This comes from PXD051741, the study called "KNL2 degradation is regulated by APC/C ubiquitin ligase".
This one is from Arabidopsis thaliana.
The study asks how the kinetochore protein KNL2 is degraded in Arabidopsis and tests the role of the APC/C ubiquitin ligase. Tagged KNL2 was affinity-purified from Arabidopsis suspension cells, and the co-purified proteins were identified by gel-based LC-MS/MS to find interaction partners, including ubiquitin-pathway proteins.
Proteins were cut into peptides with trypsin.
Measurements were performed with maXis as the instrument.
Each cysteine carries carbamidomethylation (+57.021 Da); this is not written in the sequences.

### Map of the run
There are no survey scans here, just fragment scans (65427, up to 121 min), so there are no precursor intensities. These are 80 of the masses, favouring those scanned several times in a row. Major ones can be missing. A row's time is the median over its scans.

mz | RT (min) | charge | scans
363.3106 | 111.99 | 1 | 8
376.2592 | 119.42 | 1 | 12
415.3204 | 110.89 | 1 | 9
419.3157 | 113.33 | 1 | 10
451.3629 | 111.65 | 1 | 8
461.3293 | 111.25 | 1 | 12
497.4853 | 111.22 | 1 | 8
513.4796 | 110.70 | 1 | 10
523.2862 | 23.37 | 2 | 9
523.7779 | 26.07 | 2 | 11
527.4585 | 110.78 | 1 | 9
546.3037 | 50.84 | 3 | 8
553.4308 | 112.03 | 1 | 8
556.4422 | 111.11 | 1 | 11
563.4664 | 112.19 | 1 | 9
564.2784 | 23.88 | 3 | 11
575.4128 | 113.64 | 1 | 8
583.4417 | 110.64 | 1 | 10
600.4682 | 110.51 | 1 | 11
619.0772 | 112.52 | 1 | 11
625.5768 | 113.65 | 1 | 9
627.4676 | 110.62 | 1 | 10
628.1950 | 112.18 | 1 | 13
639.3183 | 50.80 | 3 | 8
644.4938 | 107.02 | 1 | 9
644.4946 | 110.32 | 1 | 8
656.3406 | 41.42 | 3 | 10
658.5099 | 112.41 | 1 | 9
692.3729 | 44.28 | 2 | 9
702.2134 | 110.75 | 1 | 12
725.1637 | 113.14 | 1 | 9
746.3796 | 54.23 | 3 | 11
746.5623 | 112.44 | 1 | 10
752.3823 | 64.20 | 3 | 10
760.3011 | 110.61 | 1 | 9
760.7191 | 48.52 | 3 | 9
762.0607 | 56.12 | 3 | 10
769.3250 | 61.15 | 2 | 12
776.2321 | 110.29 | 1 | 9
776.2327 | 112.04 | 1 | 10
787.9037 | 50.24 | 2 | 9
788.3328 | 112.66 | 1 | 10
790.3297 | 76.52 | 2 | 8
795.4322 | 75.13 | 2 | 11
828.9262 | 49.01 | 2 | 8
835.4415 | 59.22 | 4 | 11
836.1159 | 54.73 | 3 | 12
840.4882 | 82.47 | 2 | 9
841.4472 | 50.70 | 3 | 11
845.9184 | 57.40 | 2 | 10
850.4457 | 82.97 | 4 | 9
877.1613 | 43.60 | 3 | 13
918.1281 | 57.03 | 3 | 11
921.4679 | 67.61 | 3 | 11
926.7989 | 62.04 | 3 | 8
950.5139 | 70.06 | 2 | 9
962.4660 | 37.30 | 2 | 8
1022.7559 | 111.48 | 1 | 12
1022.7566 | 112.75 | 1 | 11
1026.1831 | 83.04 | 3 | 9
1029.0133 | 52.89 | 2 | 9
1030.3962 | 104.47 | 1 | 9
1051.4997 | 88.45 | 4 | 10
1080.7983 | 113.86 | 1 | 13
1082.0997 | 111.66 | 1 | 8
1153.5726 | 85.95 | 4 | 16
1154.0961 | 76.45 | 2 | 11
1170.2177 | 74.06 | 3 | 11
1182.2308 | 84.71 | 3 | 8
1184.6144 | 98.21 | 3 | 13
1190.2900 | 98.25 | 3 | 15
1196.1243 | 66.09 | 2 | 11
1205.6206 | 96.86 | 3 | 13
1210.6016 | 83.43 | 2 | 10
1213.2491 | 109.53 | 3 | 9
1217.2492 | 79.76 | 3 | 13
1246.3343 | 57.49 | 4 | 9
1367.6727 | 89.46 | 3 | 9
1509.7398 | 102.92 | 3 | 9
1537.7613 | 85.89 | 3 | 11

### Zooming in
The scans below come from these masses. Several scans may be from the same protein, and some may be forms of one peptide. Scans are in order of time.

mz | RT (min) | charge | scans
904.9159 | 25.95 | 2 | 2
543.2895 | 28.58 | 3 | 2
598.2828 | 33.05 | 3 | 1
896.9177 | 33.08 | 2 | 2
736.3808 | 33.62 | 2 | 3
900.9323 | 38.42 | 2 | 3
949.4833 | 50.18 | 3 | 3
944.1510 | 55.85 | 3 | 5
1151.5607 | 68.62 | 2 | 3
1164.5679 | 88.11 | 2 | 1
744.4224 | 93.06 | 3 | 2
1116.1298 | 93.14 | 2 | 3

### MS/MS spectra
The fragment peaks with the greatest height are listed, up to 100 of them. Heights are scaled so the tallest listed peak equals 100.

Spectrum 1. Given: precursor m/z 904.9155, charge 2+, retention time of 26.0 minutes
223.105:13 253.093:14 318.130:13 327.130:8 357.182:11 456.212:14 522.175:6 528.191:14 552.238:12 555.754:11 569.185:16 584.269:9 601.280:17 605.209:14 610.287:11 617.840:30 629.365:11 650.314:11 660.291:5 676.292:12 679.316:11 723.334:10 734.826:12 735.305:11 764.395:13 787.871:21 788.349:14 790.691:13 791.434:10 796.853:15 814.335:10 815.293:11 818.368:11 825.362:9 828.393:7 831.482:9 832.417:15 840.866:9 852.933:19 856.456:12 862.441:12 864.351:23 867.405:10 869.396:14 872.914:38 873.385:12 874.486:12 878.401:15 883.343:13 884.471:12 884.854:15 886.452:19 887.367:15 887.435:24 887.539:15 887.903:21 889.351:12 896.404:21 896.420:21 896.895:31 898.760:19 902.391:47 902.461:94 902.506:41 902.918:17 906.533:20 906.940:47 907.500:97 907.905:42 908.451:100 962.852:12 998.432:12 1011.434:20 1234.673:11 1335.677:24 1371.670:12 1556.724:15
Candidates:
  DHGQQIM[+15.9949]NATTNFTSK | good
Assignments: y12 = 1371.67; y14 = 1556.72; b2 = 253.09; b6 = 679.32; b9 = 1011.43; b14^2 = 788.35; precursor-CH4SO^2 = 872.91; precursor-NH3^2 = 896.40

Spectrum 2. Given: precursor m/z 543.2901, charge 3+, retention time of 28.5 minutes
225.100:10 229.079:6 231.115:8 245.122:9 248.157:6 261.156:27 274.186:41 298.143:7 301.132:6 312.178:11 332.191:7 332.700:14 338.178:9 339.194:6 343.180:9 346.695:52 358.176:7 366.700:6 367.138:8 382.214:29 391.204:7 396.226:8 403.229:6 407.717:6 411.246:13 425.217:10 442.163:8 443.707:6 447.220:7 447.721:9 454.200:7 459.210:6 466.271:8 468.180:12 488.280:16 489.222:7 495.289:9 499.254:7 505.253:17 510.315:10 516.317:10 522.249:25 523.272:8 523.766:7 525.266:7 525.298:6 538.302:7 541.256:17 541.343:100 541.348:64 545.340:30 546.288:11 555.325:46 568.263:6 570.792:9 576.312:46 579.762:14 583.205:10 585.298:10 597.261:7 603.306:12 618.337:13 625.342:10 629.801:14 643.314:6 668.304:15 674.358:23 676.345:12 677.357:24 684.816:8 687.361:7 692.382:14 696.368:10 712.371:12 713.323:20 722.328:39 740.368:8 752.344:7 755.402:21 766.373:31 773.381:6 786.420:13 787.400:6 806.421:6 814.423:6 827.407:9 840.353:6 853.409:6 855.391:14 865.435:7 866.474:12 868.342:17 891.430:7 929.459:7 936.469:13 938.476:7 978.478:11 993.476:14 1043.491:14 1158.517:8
Candidates:
  RLVGEHAVYDVDVR | firm
Assignments: y2 = 274.19; y4 = 488.28; y5 = 603.31; y6 = 766.37; y7 = 865.44; y8 = 936.47; b5 = 555.33; b6 = 692.38; b6^2 = 346.70; b7^2 = 382.21; b10^2 = 570.79; y5-H2O = 585.30; b5-NH3 = 538.30; b6-NH3^2 = 338.18
Another precursor seems to contribute: SVGEVDGGDHTPFAGGK (3+, m/z 543.92): y3 = 261.16; y4 = 332.19; y6 = 576.31; y7 = 677.36; y8 = 814.42; y11 = 1043.49; y12 = 1158.52

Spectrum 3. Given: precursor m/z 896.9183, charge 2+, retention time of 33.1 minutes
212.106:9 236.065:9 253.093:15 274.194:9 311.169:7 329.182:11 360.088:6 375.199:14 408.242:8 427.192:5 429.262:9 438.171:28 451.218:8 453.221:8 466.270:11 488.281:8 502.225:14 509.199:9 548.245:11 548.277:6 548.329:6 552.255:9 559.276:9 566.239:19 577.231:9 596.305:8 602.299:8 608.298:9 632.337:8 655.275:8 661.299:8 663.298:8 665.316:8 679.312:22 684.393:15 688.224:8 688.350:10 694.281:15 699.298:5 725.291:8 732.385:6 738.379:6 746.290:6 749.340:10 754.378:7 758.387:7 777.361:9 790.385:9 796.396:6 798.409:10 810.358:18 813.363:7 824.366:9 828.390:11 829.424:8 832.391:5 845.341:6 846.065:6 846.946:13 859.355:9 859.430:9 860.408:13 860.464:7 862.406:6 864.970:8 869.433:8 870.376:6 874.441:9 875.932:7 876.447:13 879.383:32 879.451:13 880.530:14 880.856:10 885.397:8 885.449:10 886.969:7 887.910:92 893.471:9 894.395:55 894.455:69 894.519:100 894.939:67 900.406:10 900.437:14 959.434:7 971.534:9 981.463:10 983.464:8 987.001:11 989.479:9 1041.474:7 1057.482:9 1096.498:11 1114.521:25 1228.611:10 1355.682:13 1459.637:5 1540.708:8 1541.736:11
Relative to scan 1, the neutral mass is about 15.99 Da lighter. The peaks in common include that scan's b2 and b6. Moved by the same mass: scan 1's y12 to 1355.68.
Candidates:
  DHGQQIMNATTNFTSK | firm
Assignments: y5 = 596.31; y7 = 798.41; y8 = 869.43; y9 = 983.46; y10 = 1114.52; y12 = 1355.68; b2 = 253.09; b4 = 438.17; b5 = 566.24; b6 = 679.31; b7 = 810.36; b10 = 1096.50; b6-H2O = 661.30; precursor-H2O^2 = 887.91

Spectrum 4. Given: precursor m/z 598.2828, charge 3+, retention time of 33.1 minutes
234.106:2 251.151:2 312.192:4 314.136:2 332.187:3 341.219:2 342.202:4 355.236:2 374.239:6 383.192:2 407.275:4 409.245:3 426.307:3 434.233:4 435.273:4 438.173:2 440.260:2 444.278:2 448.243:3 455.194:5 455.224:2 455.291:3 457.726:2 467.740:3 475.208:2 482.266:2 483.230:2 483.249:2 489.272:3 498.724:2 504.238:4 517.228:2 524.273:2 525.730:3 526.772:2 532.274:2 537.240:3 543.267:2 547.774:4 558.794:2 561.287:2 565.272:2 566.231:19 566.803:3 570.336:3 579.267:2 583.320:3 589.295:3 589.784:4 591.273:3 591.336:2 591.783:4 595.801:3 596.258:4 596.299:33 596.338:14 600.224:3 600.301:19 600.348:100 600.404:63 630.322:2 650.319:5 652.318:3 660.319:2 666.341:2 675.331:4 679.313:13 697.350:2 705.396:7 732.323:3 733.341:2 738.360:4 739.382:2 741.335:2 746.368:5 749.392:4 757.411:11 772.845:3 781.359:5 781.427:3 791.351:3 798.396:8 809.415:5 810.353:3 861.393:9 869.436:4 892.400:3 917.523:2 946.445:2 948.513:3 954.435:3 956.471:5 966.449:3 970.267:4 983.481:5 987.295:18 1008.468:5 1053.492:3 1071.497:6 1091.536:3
The same neutral mass as scan 3, in a different charge state and at about the same time. Shared peaks include scan 3's b4, b5, b6, b7, y5, y7, y8 and y9.
Candidates:
  DHGQQIMNATTNFTSK | firm
Assignments: y4 = 482.27; y5 = 596.30; y6 = 697.35; y7 = 798.40; y8 = 869.44; y9 = 983.48; b4 = 438.17; b5 = 566.23; b6 = 679.31; b7 = 810.35; y5-NH3 = 579.27; y7-NH3 = 781.36; y9-NH3 = 966.45; y9-H2O^2 = 483.23
Another precursor seems to contribute: NAFDAGEDGLGK (2+, m/z 597.28): y4 = 374.24; y7 = 675.33; y8 = 746.37; y9 = 861.39; y10 = 1008.47

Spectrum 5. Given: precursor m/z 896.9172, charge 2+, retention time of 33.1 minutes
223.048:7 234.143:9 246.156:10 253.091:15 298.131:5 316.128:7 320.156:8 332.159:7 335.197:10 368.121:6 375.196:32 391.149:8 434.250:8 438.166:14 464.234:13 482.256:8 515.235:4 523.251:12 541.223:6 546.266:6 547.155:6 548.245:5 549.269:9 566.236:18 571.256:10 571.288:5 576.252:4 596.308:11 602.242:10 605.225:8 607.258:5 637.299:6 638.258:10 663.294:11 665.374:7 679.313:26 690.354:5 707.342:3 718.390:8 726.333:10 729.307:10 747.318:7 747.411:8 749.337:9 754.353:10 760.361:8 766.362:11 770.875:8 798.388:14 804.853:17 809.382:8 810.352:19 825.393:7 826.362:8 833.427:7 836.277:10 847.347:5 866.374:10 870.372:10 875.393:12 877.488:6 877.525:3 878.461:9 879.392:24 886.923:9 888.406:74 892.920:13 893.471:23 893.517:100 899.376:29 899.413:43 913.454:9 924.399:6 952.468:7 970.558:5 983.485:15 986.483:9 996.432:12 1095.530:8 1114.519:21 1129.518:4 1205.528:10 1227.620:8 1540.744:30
Same precursor as scan 3 and at about the same time. Shared peaks include that scan's b2, b4, b5, b6, b7, y5, y9 and y10.
Candidates:
  DHGQQIMNATTNFTSK | firm
Assignments: y2 = 234.14; y3 = 335.20; y4 = 482.26; y5 = 596.31; y7 = 798.39; y9 = 983.49; y10 = 1114.52; y11 = 1227.62; y14 = 1540.74; y14^2 = 770.88; b2 = 253.09; b4 = 438.17; b5 = 566.24; b6 = 679.31; b7 = 810.35; b8 = 924.40; precursor-NH3^2 = 888.41

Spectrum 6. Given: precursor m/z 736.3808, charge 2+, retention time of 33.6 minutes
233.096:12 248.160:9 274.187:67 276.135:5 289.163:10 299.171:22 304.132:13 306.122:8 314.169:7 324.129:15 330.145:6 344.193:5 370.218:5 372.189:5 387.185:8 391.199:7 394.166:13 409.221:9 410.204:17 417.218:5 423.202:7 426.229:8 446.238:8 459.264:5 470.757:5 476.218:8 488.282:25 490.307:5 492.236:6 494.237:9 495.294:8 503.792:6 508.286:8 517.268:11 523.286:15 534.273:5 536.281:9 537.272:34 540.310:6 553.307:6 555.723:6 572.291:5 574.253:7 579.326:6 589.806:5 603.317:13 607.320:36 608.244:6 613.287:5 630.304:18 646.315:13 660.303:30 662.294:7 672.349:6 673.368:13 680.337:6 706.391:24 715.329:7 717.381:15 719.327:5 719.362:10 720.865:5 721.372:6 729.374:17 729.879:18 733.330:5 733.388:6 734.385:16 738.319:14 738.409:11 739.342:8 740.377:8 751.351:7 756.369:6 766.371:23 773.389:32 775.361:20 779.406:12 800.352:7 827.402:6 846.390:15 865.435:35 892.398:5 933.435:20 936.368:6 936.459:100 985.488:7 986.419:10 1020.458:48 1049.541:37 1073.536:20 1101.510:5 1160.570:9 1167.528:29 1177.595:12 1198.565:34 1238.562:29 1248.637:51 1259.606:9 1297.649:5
Relative to scan 2, this peptide measures about 156.10 Da lighter. The peaks in common include that scan's y2, y4, y5, y6 and y7. Shifted by that mass: that scan's b6 to 536.28 (b5 here).
Candidates:
  LVGEHAVYDVDVR | firm
Assignments: y2 = 274.19; y4 = 488.28; y5 = 603.32; y6 = 766.37; y7 = 865.44; y9 = 1073.54; y9^2 = 537.27; y11 = 1259.61; y11^2 = 630.30; b5 = 536.28; b6 = 607.32; b7 = 706.39; b11 = 1198.57; b12 = 1297.65; y3-NH3 = 372.19; b8-H2O^2 = 426.23; a5 = 508.29; a6 = 579.33; VDV internal = 314.17; GEH internal = 324.13

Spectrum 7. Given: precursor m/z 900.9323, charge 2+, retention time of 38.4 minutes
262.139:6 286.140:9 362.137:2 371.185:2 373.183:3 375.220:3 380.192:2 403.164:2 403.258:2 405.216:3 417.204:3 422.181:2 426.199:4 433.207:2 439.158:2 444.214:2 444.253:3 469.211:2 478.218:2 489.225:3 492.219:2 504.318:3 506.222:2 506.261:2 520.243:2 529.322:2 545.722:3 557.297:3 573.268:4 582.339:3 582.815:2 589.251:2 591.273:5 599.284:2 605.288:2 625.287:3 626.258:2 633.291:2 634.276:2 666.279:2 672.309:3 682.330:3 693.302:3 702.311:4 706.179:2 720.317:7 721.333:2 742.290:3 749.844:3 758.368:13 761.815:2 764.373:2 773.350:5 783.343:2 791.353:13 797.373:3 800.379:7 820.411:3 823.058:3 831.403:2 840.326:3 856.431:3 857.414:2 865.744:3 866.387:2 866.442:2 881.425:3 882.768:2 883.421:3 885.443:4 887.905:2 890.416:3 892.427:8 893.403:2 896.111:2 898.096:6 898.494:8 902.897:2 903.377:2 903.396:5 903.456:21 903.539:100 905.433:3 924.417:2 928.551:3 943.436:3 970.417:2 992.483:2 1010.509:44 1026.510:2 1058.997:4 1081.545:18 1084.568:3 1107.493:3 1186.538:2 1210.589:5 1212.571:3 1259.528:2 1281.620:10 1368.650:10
Candidates:
  GEVFSAEAPLQCHLDK | firm
Assignments: y2 = 262.14; y3 = 375.22; y5 = 672.31; y6 = 800.38; y8 = 1010.51; y9 = 1081.55; y10 = 1210.59; y11 = 1281.62; y12 = 1368.65; y13^2 = 758.37; b3 = 286.14; b4 = 433.21; b5 = 520.24; b6 = 591.27; b7 = 720.32; b8 = 791.35; y6-NH3 = 783.34; y8-H2O = 992.48; y13-NH3^2 = 749.84; b6-H2O = 573.27; b7-H2O = 702.31; b8-H2O = 773.35; precursor-NH3^2 = 892.43

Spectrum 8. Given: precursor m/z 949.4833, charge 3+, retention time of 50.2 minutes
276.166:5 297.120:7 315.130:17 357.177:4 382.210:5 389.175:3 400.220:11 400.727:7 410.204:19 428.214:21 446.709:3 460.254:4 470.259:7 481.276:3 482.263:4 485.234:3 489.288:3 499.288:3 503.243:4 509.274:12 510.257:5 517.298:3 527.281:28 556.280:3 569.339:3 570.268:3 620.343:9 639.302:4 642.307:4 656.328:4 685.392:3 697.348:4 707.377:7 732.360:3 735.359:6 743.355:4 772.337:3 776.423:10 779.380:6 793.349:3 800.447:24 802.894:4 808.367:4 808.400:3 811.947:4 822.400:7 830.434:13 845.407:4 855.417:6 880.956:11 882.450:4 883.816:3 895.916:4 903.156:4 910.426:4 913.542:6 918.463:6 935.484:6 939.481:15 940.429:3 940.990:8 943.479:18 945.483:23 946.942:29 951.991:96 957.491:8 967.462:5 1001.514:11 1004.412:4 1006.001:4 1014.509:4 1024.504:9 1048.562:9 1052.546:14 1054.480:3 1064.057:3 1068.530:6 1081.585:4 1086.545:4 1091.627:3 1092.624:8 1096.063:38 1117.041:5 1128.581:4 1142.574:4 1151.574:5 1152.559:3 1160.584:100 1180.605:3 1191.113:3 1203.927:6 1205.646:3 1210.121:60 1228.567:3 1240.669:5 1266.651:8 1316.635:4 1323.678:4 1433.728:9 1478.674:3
Candidates:
  EANLVESTLETSGM[+15.9949]KPTELPSVSSVPK | firm
Assignments: y5 = 517.30; y8 = 800.45; y8^2 = 400.73; y9 = 913.54; y12 = 1240.67; y16^2 = 830.43; y17^2 = 880.96; y18^2 = 945.48; y20^2 = 1052.55; y21^2 = 1096.06; y22^2 = 1160.58; y23^2 = 1210.12; y24^2 = 1266.65; y25^2 = 1323.68; b3 = 315.13; b4 = 428.21; b5 = 527.28; b6 = 656.33; b7 = 743.36; b9 = 957.49; b10 = 1086.55; b14 = 1478.67; b18^2 = 967.46; y5-H2O = 499.29; y7-H2O = 685.39; y21-CH4SO^2 = 1064.06; y22-CH4SO^2 = 1128.58; y22-H2O^2 = 1151.57; b3-H2O = 297.12; b4-H2O = 410.20; b5-H2O = 509.27; b5-NH3 = 510.26; b6-NH3 = 639.30; b9-H2O = 939.48; b10-H2O = 1068.53; a4 = 400.22; precursor-H2O^3 = 943.48

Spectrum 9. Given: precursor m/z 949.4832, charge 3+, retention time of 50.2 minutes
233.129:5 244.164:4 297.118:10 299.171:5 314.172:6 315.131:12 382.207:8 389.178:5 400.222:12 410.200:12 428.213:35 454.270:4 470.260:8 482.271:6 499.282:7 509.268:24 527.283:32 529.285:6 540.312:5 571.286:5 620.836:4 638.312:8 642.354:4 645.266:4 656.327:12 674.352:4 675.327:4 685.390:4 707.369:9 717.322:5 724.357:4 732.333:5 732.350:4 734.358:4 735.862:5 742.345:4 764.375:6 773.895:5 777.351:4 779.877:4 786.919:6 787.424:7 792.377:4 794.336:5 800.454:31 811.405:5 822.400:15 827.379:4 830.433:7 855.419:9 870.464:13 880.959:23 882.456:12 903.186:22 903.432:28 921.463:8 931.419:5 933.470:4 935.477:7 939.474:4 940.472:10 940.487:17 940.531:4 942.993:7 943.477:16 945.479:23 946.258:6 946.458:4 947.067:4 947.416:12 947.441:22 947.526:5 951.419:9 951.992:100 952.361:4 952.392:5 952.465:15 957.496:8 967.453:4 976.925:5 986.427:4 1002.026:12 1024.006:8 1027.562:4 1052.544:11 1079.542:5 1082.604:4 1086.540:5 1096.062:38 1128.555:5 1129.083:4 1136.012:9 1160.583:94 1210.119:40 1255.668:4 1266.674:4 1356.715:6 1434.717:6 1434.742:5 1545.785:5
The same precursor as scan 8 and at about the same time. The peaks in common include scan 8's y16^2, y17^2, y18^2, y20^2, y21^2, y22^2, y23^2 and y24^2.
Candidates:
  EANLVESTLETSGM[+15.9949]KPTELPSVSSVPK | firm
Assignments: y2 = 244.16; y8 = 800.45; y12^2 = 620.84; y15^2 = 786.92; y16^2 = 830.43; y17^2 = 880.96; y18^2 = 945.48; y19^2 = 1002.03; y20^2 = 1052.54; y21^2 = 1096.06; y22^2 = 1160.58; y23^2 = 1210.12; y24^2 = 1266.67; b3 = 315.13; b4 = 428.21; b5 = 527.28; b6 = 656.33; b9 = 957.50; b10 = 1086.54; b18^2 = 967.45; b19^2 = 1024.01; y5-H2O = 499.28; y7-H2O = 685.39; b3-H2O = 297.12; b4-H2O = 410.20; b5-H2O = 509.27; b6-H2O = 638.31; b8-NH3 = 827.38; b9-H2O = 939.47; b9-NH3 = 940.47; a4 = 400.22; precursor-H2O^3 = 943.48; ANL internal = 299.17; y15^2 isotope = 787.42

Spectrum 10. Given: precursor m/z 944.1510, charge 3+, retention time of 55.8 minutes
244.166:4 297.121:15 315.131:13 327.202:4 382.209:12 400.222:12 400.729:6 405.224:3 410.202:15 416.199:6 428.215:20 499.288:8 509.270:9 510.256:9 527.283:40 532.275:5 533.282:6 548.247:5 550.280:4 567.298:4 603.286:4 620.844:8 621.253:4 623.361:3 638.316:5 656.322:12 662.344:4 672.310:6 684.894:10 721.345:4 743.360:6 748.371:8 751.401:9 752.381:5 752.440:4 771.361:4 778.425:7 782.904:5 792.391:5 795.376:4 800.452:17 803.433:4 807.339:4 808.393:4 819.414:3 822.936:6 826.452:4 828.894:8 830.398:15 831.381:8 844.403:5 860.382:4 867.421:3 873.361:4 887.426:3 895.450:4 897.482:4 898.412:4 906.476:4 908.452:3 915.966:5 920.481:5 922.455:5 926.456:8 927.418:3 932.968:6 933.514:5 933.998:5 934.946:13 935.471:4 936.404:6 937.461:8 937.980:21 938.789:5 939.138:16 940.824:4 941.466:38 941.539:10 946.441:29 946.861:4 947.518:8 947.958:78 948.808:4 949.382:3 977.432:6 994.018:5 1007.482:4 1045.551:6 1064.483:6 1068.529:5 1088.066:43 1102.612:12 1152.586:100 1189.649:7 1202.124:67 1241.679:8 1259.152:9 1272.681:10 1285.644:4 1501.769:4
Compared with scan 9, this peptide measures about 16.00 Da lighter. Recurring here: that scan's b3, b4, b5, b6, y2, y8 and y12^2. Shifted by that mass, divided by the ion's charge: that scan's y19^2 to 994.02, y21^2 to 1088.07, y22^2 to 1152.59, y23^2 to 1202.12.
Candidates:
  EANLVESTLETSGMKPTELPSVSSVPK | good
Assignments: y2 = 244.17; y8 = 800.45; y8^2 = 400.73; y12^2 = 620.84; y13^2 = 684.89; y19^2 = 994.02; y21^2 = 1088.07; y22^2 = 1152.59; y23^2 = 1202.12; b3 = 315.13; b4 = 428.22; b5 = 527.28; b6 = 656.32; b7 = 743.36; b8 = 844.40; y5-H2O = 499.29; b3-H2O = 297.12; b4-H2O = 410.20; b5-H2O = 509.27; b5-NH3 = 510.26; b6-H2O = 638.32; b10-H2O = 1068.53; b19-NH3^2 = 1007.48; b25-NH3^2 = 1285.64; a4 = 400.22; NLV internal = 327.20

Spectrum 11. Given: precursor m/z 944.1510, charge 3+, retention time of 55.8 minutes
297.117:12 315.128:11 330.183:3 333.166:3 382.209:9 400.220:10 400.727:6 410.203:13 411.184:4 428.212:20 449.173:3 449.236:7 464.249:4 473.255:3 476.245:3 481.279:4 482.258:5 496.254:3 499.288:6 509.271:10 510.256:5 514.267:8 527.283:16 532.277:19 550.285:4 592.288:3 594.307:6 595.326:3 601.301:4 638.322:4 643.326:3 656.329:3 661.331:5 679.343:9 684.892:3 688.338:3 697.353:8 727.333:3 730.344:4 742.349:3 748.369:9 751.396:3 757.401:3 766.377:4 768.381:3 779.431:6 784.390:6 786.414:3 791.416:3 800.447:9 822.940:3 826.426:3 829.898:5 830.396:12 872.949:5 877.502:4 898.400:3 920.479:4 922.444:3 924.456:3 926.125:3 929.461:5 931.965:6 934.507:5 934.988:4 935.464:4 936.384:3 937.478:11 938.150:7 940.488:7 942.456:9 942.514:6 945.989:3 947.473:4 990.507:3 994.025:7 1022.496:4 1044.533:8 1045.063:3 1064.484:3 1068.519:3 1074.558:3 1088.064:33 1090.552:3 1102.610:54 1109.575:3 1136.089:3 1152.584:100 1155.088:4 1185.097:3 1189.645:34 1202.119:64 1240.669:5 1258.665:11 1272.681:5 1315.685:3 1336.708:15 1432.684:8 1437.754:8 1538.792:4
The same precursor as scan 10 and at about the same time. Shared peaks include that scan's b6, y8, y8^2, y13^2, y19^2, y21^2, y22^2 and y23^2.
Candidates:
  EANLVESTLETSGMKPTELPSVSSVPK | good
Assignments: y8 = 800.45; y8^2 = 400.73; y12 = 1240.67; y13^2 = 684.89; y17^2 = 872.95; y18^2 = 937.48; y19^2 = 994.03; y20^2 = 1044.53; y21^2 = 1088.06; y22^2 = 1152.58; y23^2 = 1202.12; y24^2 = 1258.67; y25^2 = 1315.69; b3 = 315.13; b4 = 428.21; b5 = 527.28; b6 = 656.33; y5-H2O = 499.29; b3-H2O = 297.12; b4-H2O = 410.20; b4-NH3 = 411.18; b5-H2O = 509.27; b5-NH3 = 510.26; b6-H2O = 638.32; b10-H2O = 1068.52; a4 = 400.22; precursor-H2O^3 = 938.15

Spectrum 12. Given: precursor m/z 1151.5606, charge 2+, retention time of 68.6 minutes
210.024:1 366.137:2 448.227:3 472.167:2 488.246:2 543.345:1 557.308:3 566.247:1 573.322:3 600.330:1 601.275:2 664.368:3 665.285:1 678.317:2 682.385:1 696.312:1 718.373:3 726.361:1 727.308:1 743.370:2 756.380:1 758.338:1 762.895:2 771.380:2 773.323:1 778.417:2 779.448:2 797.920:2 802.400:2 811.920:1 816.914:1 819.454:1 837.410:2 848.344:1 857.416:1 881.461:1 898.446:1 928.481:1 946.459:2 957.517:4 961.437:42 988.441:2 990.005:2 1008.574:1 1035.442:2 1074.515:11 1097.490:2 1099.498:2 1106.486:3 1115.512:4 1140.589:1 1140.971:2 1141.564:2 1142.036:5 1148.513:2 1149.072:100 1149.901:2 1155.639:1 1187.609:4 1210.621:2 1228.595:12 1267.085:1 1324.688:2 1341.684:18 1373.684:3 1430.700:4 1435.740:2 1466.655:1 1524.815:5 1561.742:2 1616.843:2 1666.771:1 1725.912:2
Candidates:
  IWVSAGEEGWLLPADTESWR | good
Assignments: y3 = 448.23; y5 = 678.32; y8 = 961.44; y9 = 1074.52; y10 = 1187.61; y11 = 1373.68; y12 = 1430.70; b5 = 557.31; b7 = 743.37; b10 = 1115.51; b11 = 1228.60; b12 = 1341.68; y13-H2O^2 = 771.38; b10-H2O = 1097.49

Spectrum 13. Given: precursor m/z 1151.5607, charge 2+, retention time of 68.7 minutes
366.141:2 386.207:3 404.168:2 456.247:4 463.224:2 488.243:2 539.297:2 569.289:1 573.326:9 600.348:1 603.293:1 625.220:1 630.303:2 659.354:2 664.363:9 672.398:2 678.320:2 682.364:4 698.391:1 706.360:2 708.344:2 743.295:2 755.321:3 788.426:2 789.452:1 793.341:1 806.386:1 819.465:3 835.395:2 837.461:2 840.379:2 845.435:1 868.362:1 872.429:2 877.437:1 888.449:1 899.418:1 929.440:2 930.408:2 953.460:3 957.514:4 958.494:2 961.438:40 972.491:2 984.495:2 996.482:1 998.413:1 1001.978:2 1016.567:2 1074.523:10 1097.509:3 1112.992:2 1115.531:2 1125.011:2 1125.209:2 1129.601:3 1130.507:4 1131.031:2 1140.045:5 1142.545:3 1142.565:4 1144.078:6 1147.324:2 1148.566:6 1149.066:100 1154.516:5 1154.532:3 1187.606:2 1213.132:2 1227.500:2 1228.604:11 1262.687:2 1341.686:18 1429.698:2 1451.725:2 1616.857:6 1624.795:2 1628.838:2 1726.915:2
Same precursor as scan 12 and at about the same time. The peaks in common include that scan's b10, b11, b12, y5, y8, y9 and y10.
Candidates:
  IWVSAGEEGWLLPADTESWR | good
Assignments: y5 = 678.32; y6 = 793.34; y8 = 961.44; y9 = 1074.52; y10 = 1187.61; y18^2 = 1001.98; b9 = 929.44; b10 = 1115.53; b11 = 1228.60; b12 = 1341.69; b15 = 1624.80; b5-H2O = 539.30; b10-H2O = 1097.51; precursor-H2O^2 = 1142.57

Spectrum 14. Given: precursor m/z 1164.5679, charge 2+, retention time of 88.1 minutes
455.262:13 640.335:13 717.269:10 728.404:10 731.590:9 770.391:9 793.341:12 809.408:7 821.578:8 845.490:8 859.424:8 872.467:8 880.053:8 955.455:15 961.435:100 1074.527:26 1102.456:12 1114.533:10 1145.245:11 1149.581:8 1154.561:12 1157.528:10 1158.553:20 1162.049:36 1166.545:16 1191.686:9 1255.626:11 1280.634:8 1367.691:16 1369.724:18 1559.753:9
Candidates:
  [+26.0157]-IWVSAGEEGWLLPADTESWR | speculative
Assignments: y6 = 793.34; y8 = 961.44; y9 = 1074.53; y13 = 1559.75; b6 = 640.34; b9 = 955.46; b12 = 1367.69

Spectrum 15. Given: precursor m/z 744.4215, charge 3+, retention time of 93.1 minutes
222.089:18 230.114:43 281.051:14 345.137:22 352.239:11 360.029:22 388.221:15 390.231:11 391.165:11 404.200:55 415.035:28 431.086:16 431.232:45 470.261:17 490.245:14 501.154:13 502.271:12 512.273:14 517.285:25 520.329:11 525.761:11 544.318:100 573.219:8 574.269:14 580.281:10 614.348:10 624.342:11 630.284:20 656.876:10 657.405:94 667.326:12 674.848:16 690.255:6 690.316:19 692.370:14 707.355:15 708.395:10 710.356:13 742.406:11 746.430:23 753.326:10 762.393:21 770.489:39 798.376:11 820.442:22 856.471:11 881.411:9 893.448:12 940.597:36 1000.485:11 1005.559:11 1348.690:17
Candidates:
  AFFNQVIALSEAGLLLLANAR | good
Assignments: y4 = 431.23; y5 = 544.32; y6 = 657.41; y7 = 770.49; y9 = 940.60; y12^2 = 614.35; b6 = 707.36; b7 = 820.44; b13 = 1348.69; b6-NH3 = 690.32

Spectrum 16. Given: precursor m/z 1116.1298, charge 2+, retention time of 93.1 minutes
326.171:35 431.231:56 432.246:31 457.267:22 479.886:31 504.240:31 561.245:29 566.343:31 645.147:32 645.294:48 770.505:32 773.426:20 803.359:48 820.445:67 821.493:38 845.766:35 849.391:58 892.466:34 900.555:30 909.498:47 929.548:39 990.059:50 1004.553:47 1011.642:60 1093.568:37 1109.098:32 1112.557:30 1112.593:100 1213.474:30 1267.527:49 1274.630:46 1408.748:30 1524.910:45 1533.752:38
Candidates:
  AFFNQVIALSEAGLLLLANAR | good
Assignments: y4 = 431.23; y10 = 1011.64; y15 = 1524.91; b7 = 820.45; b9 = 1004.55; b12-NH3 = 1274.63

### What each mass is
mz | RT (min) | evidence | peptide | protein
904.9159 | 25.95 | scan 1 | DHGQQIM[+15.9949]NATTNFTSK | a variant or close relative of VCR
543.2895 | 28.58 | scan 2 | RLVGEHAVYDVDVR | VCR
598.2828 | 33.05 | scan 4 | DHGQQIMNATTNFTSK | a variant or close relative of VCR
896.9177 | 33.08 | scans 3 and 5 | DHGQQIMNATTNFTSK | a variant or close relative of VCR
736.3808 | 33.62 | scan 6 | LVGEHAVYDVDVR | VCR
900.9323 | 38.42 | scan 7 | GEVFSAEAPLQCHLDK | VCR
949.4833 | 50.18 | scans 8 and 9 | EANLVESTLETSGM[+15.9949]KPTELPSVSSVPK | a variant or close relative of VCR
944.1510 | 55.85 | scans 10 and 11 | EANLVESTLETSGMKPTELPSVSSVPK | a variant or close relative of VCR
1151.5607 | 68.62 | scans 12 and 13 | IWVSAGEEGWLLPADTESWR | VCR
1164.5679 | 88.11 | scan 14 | [+26.0157]-IWVSAGEEGWLLPADTESWR (only a guess) | VCR, if the peptide is right
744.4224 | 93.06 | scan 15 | AFFNQVIALSEAGLLLLANAR | VCR
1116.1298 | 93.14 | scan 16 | AFFNQVIALSEAGLLLLANAR | VCR

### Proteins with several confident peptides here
- Scans 1, 2, 3, 4, 5, 6, 7, 8, 9, 10, 11, 12, 13, 15 and 16: 7 peptides of Varicose-related protein (VCR, Q9LTT9) or of its close relatives. Scan 14 may belong here too.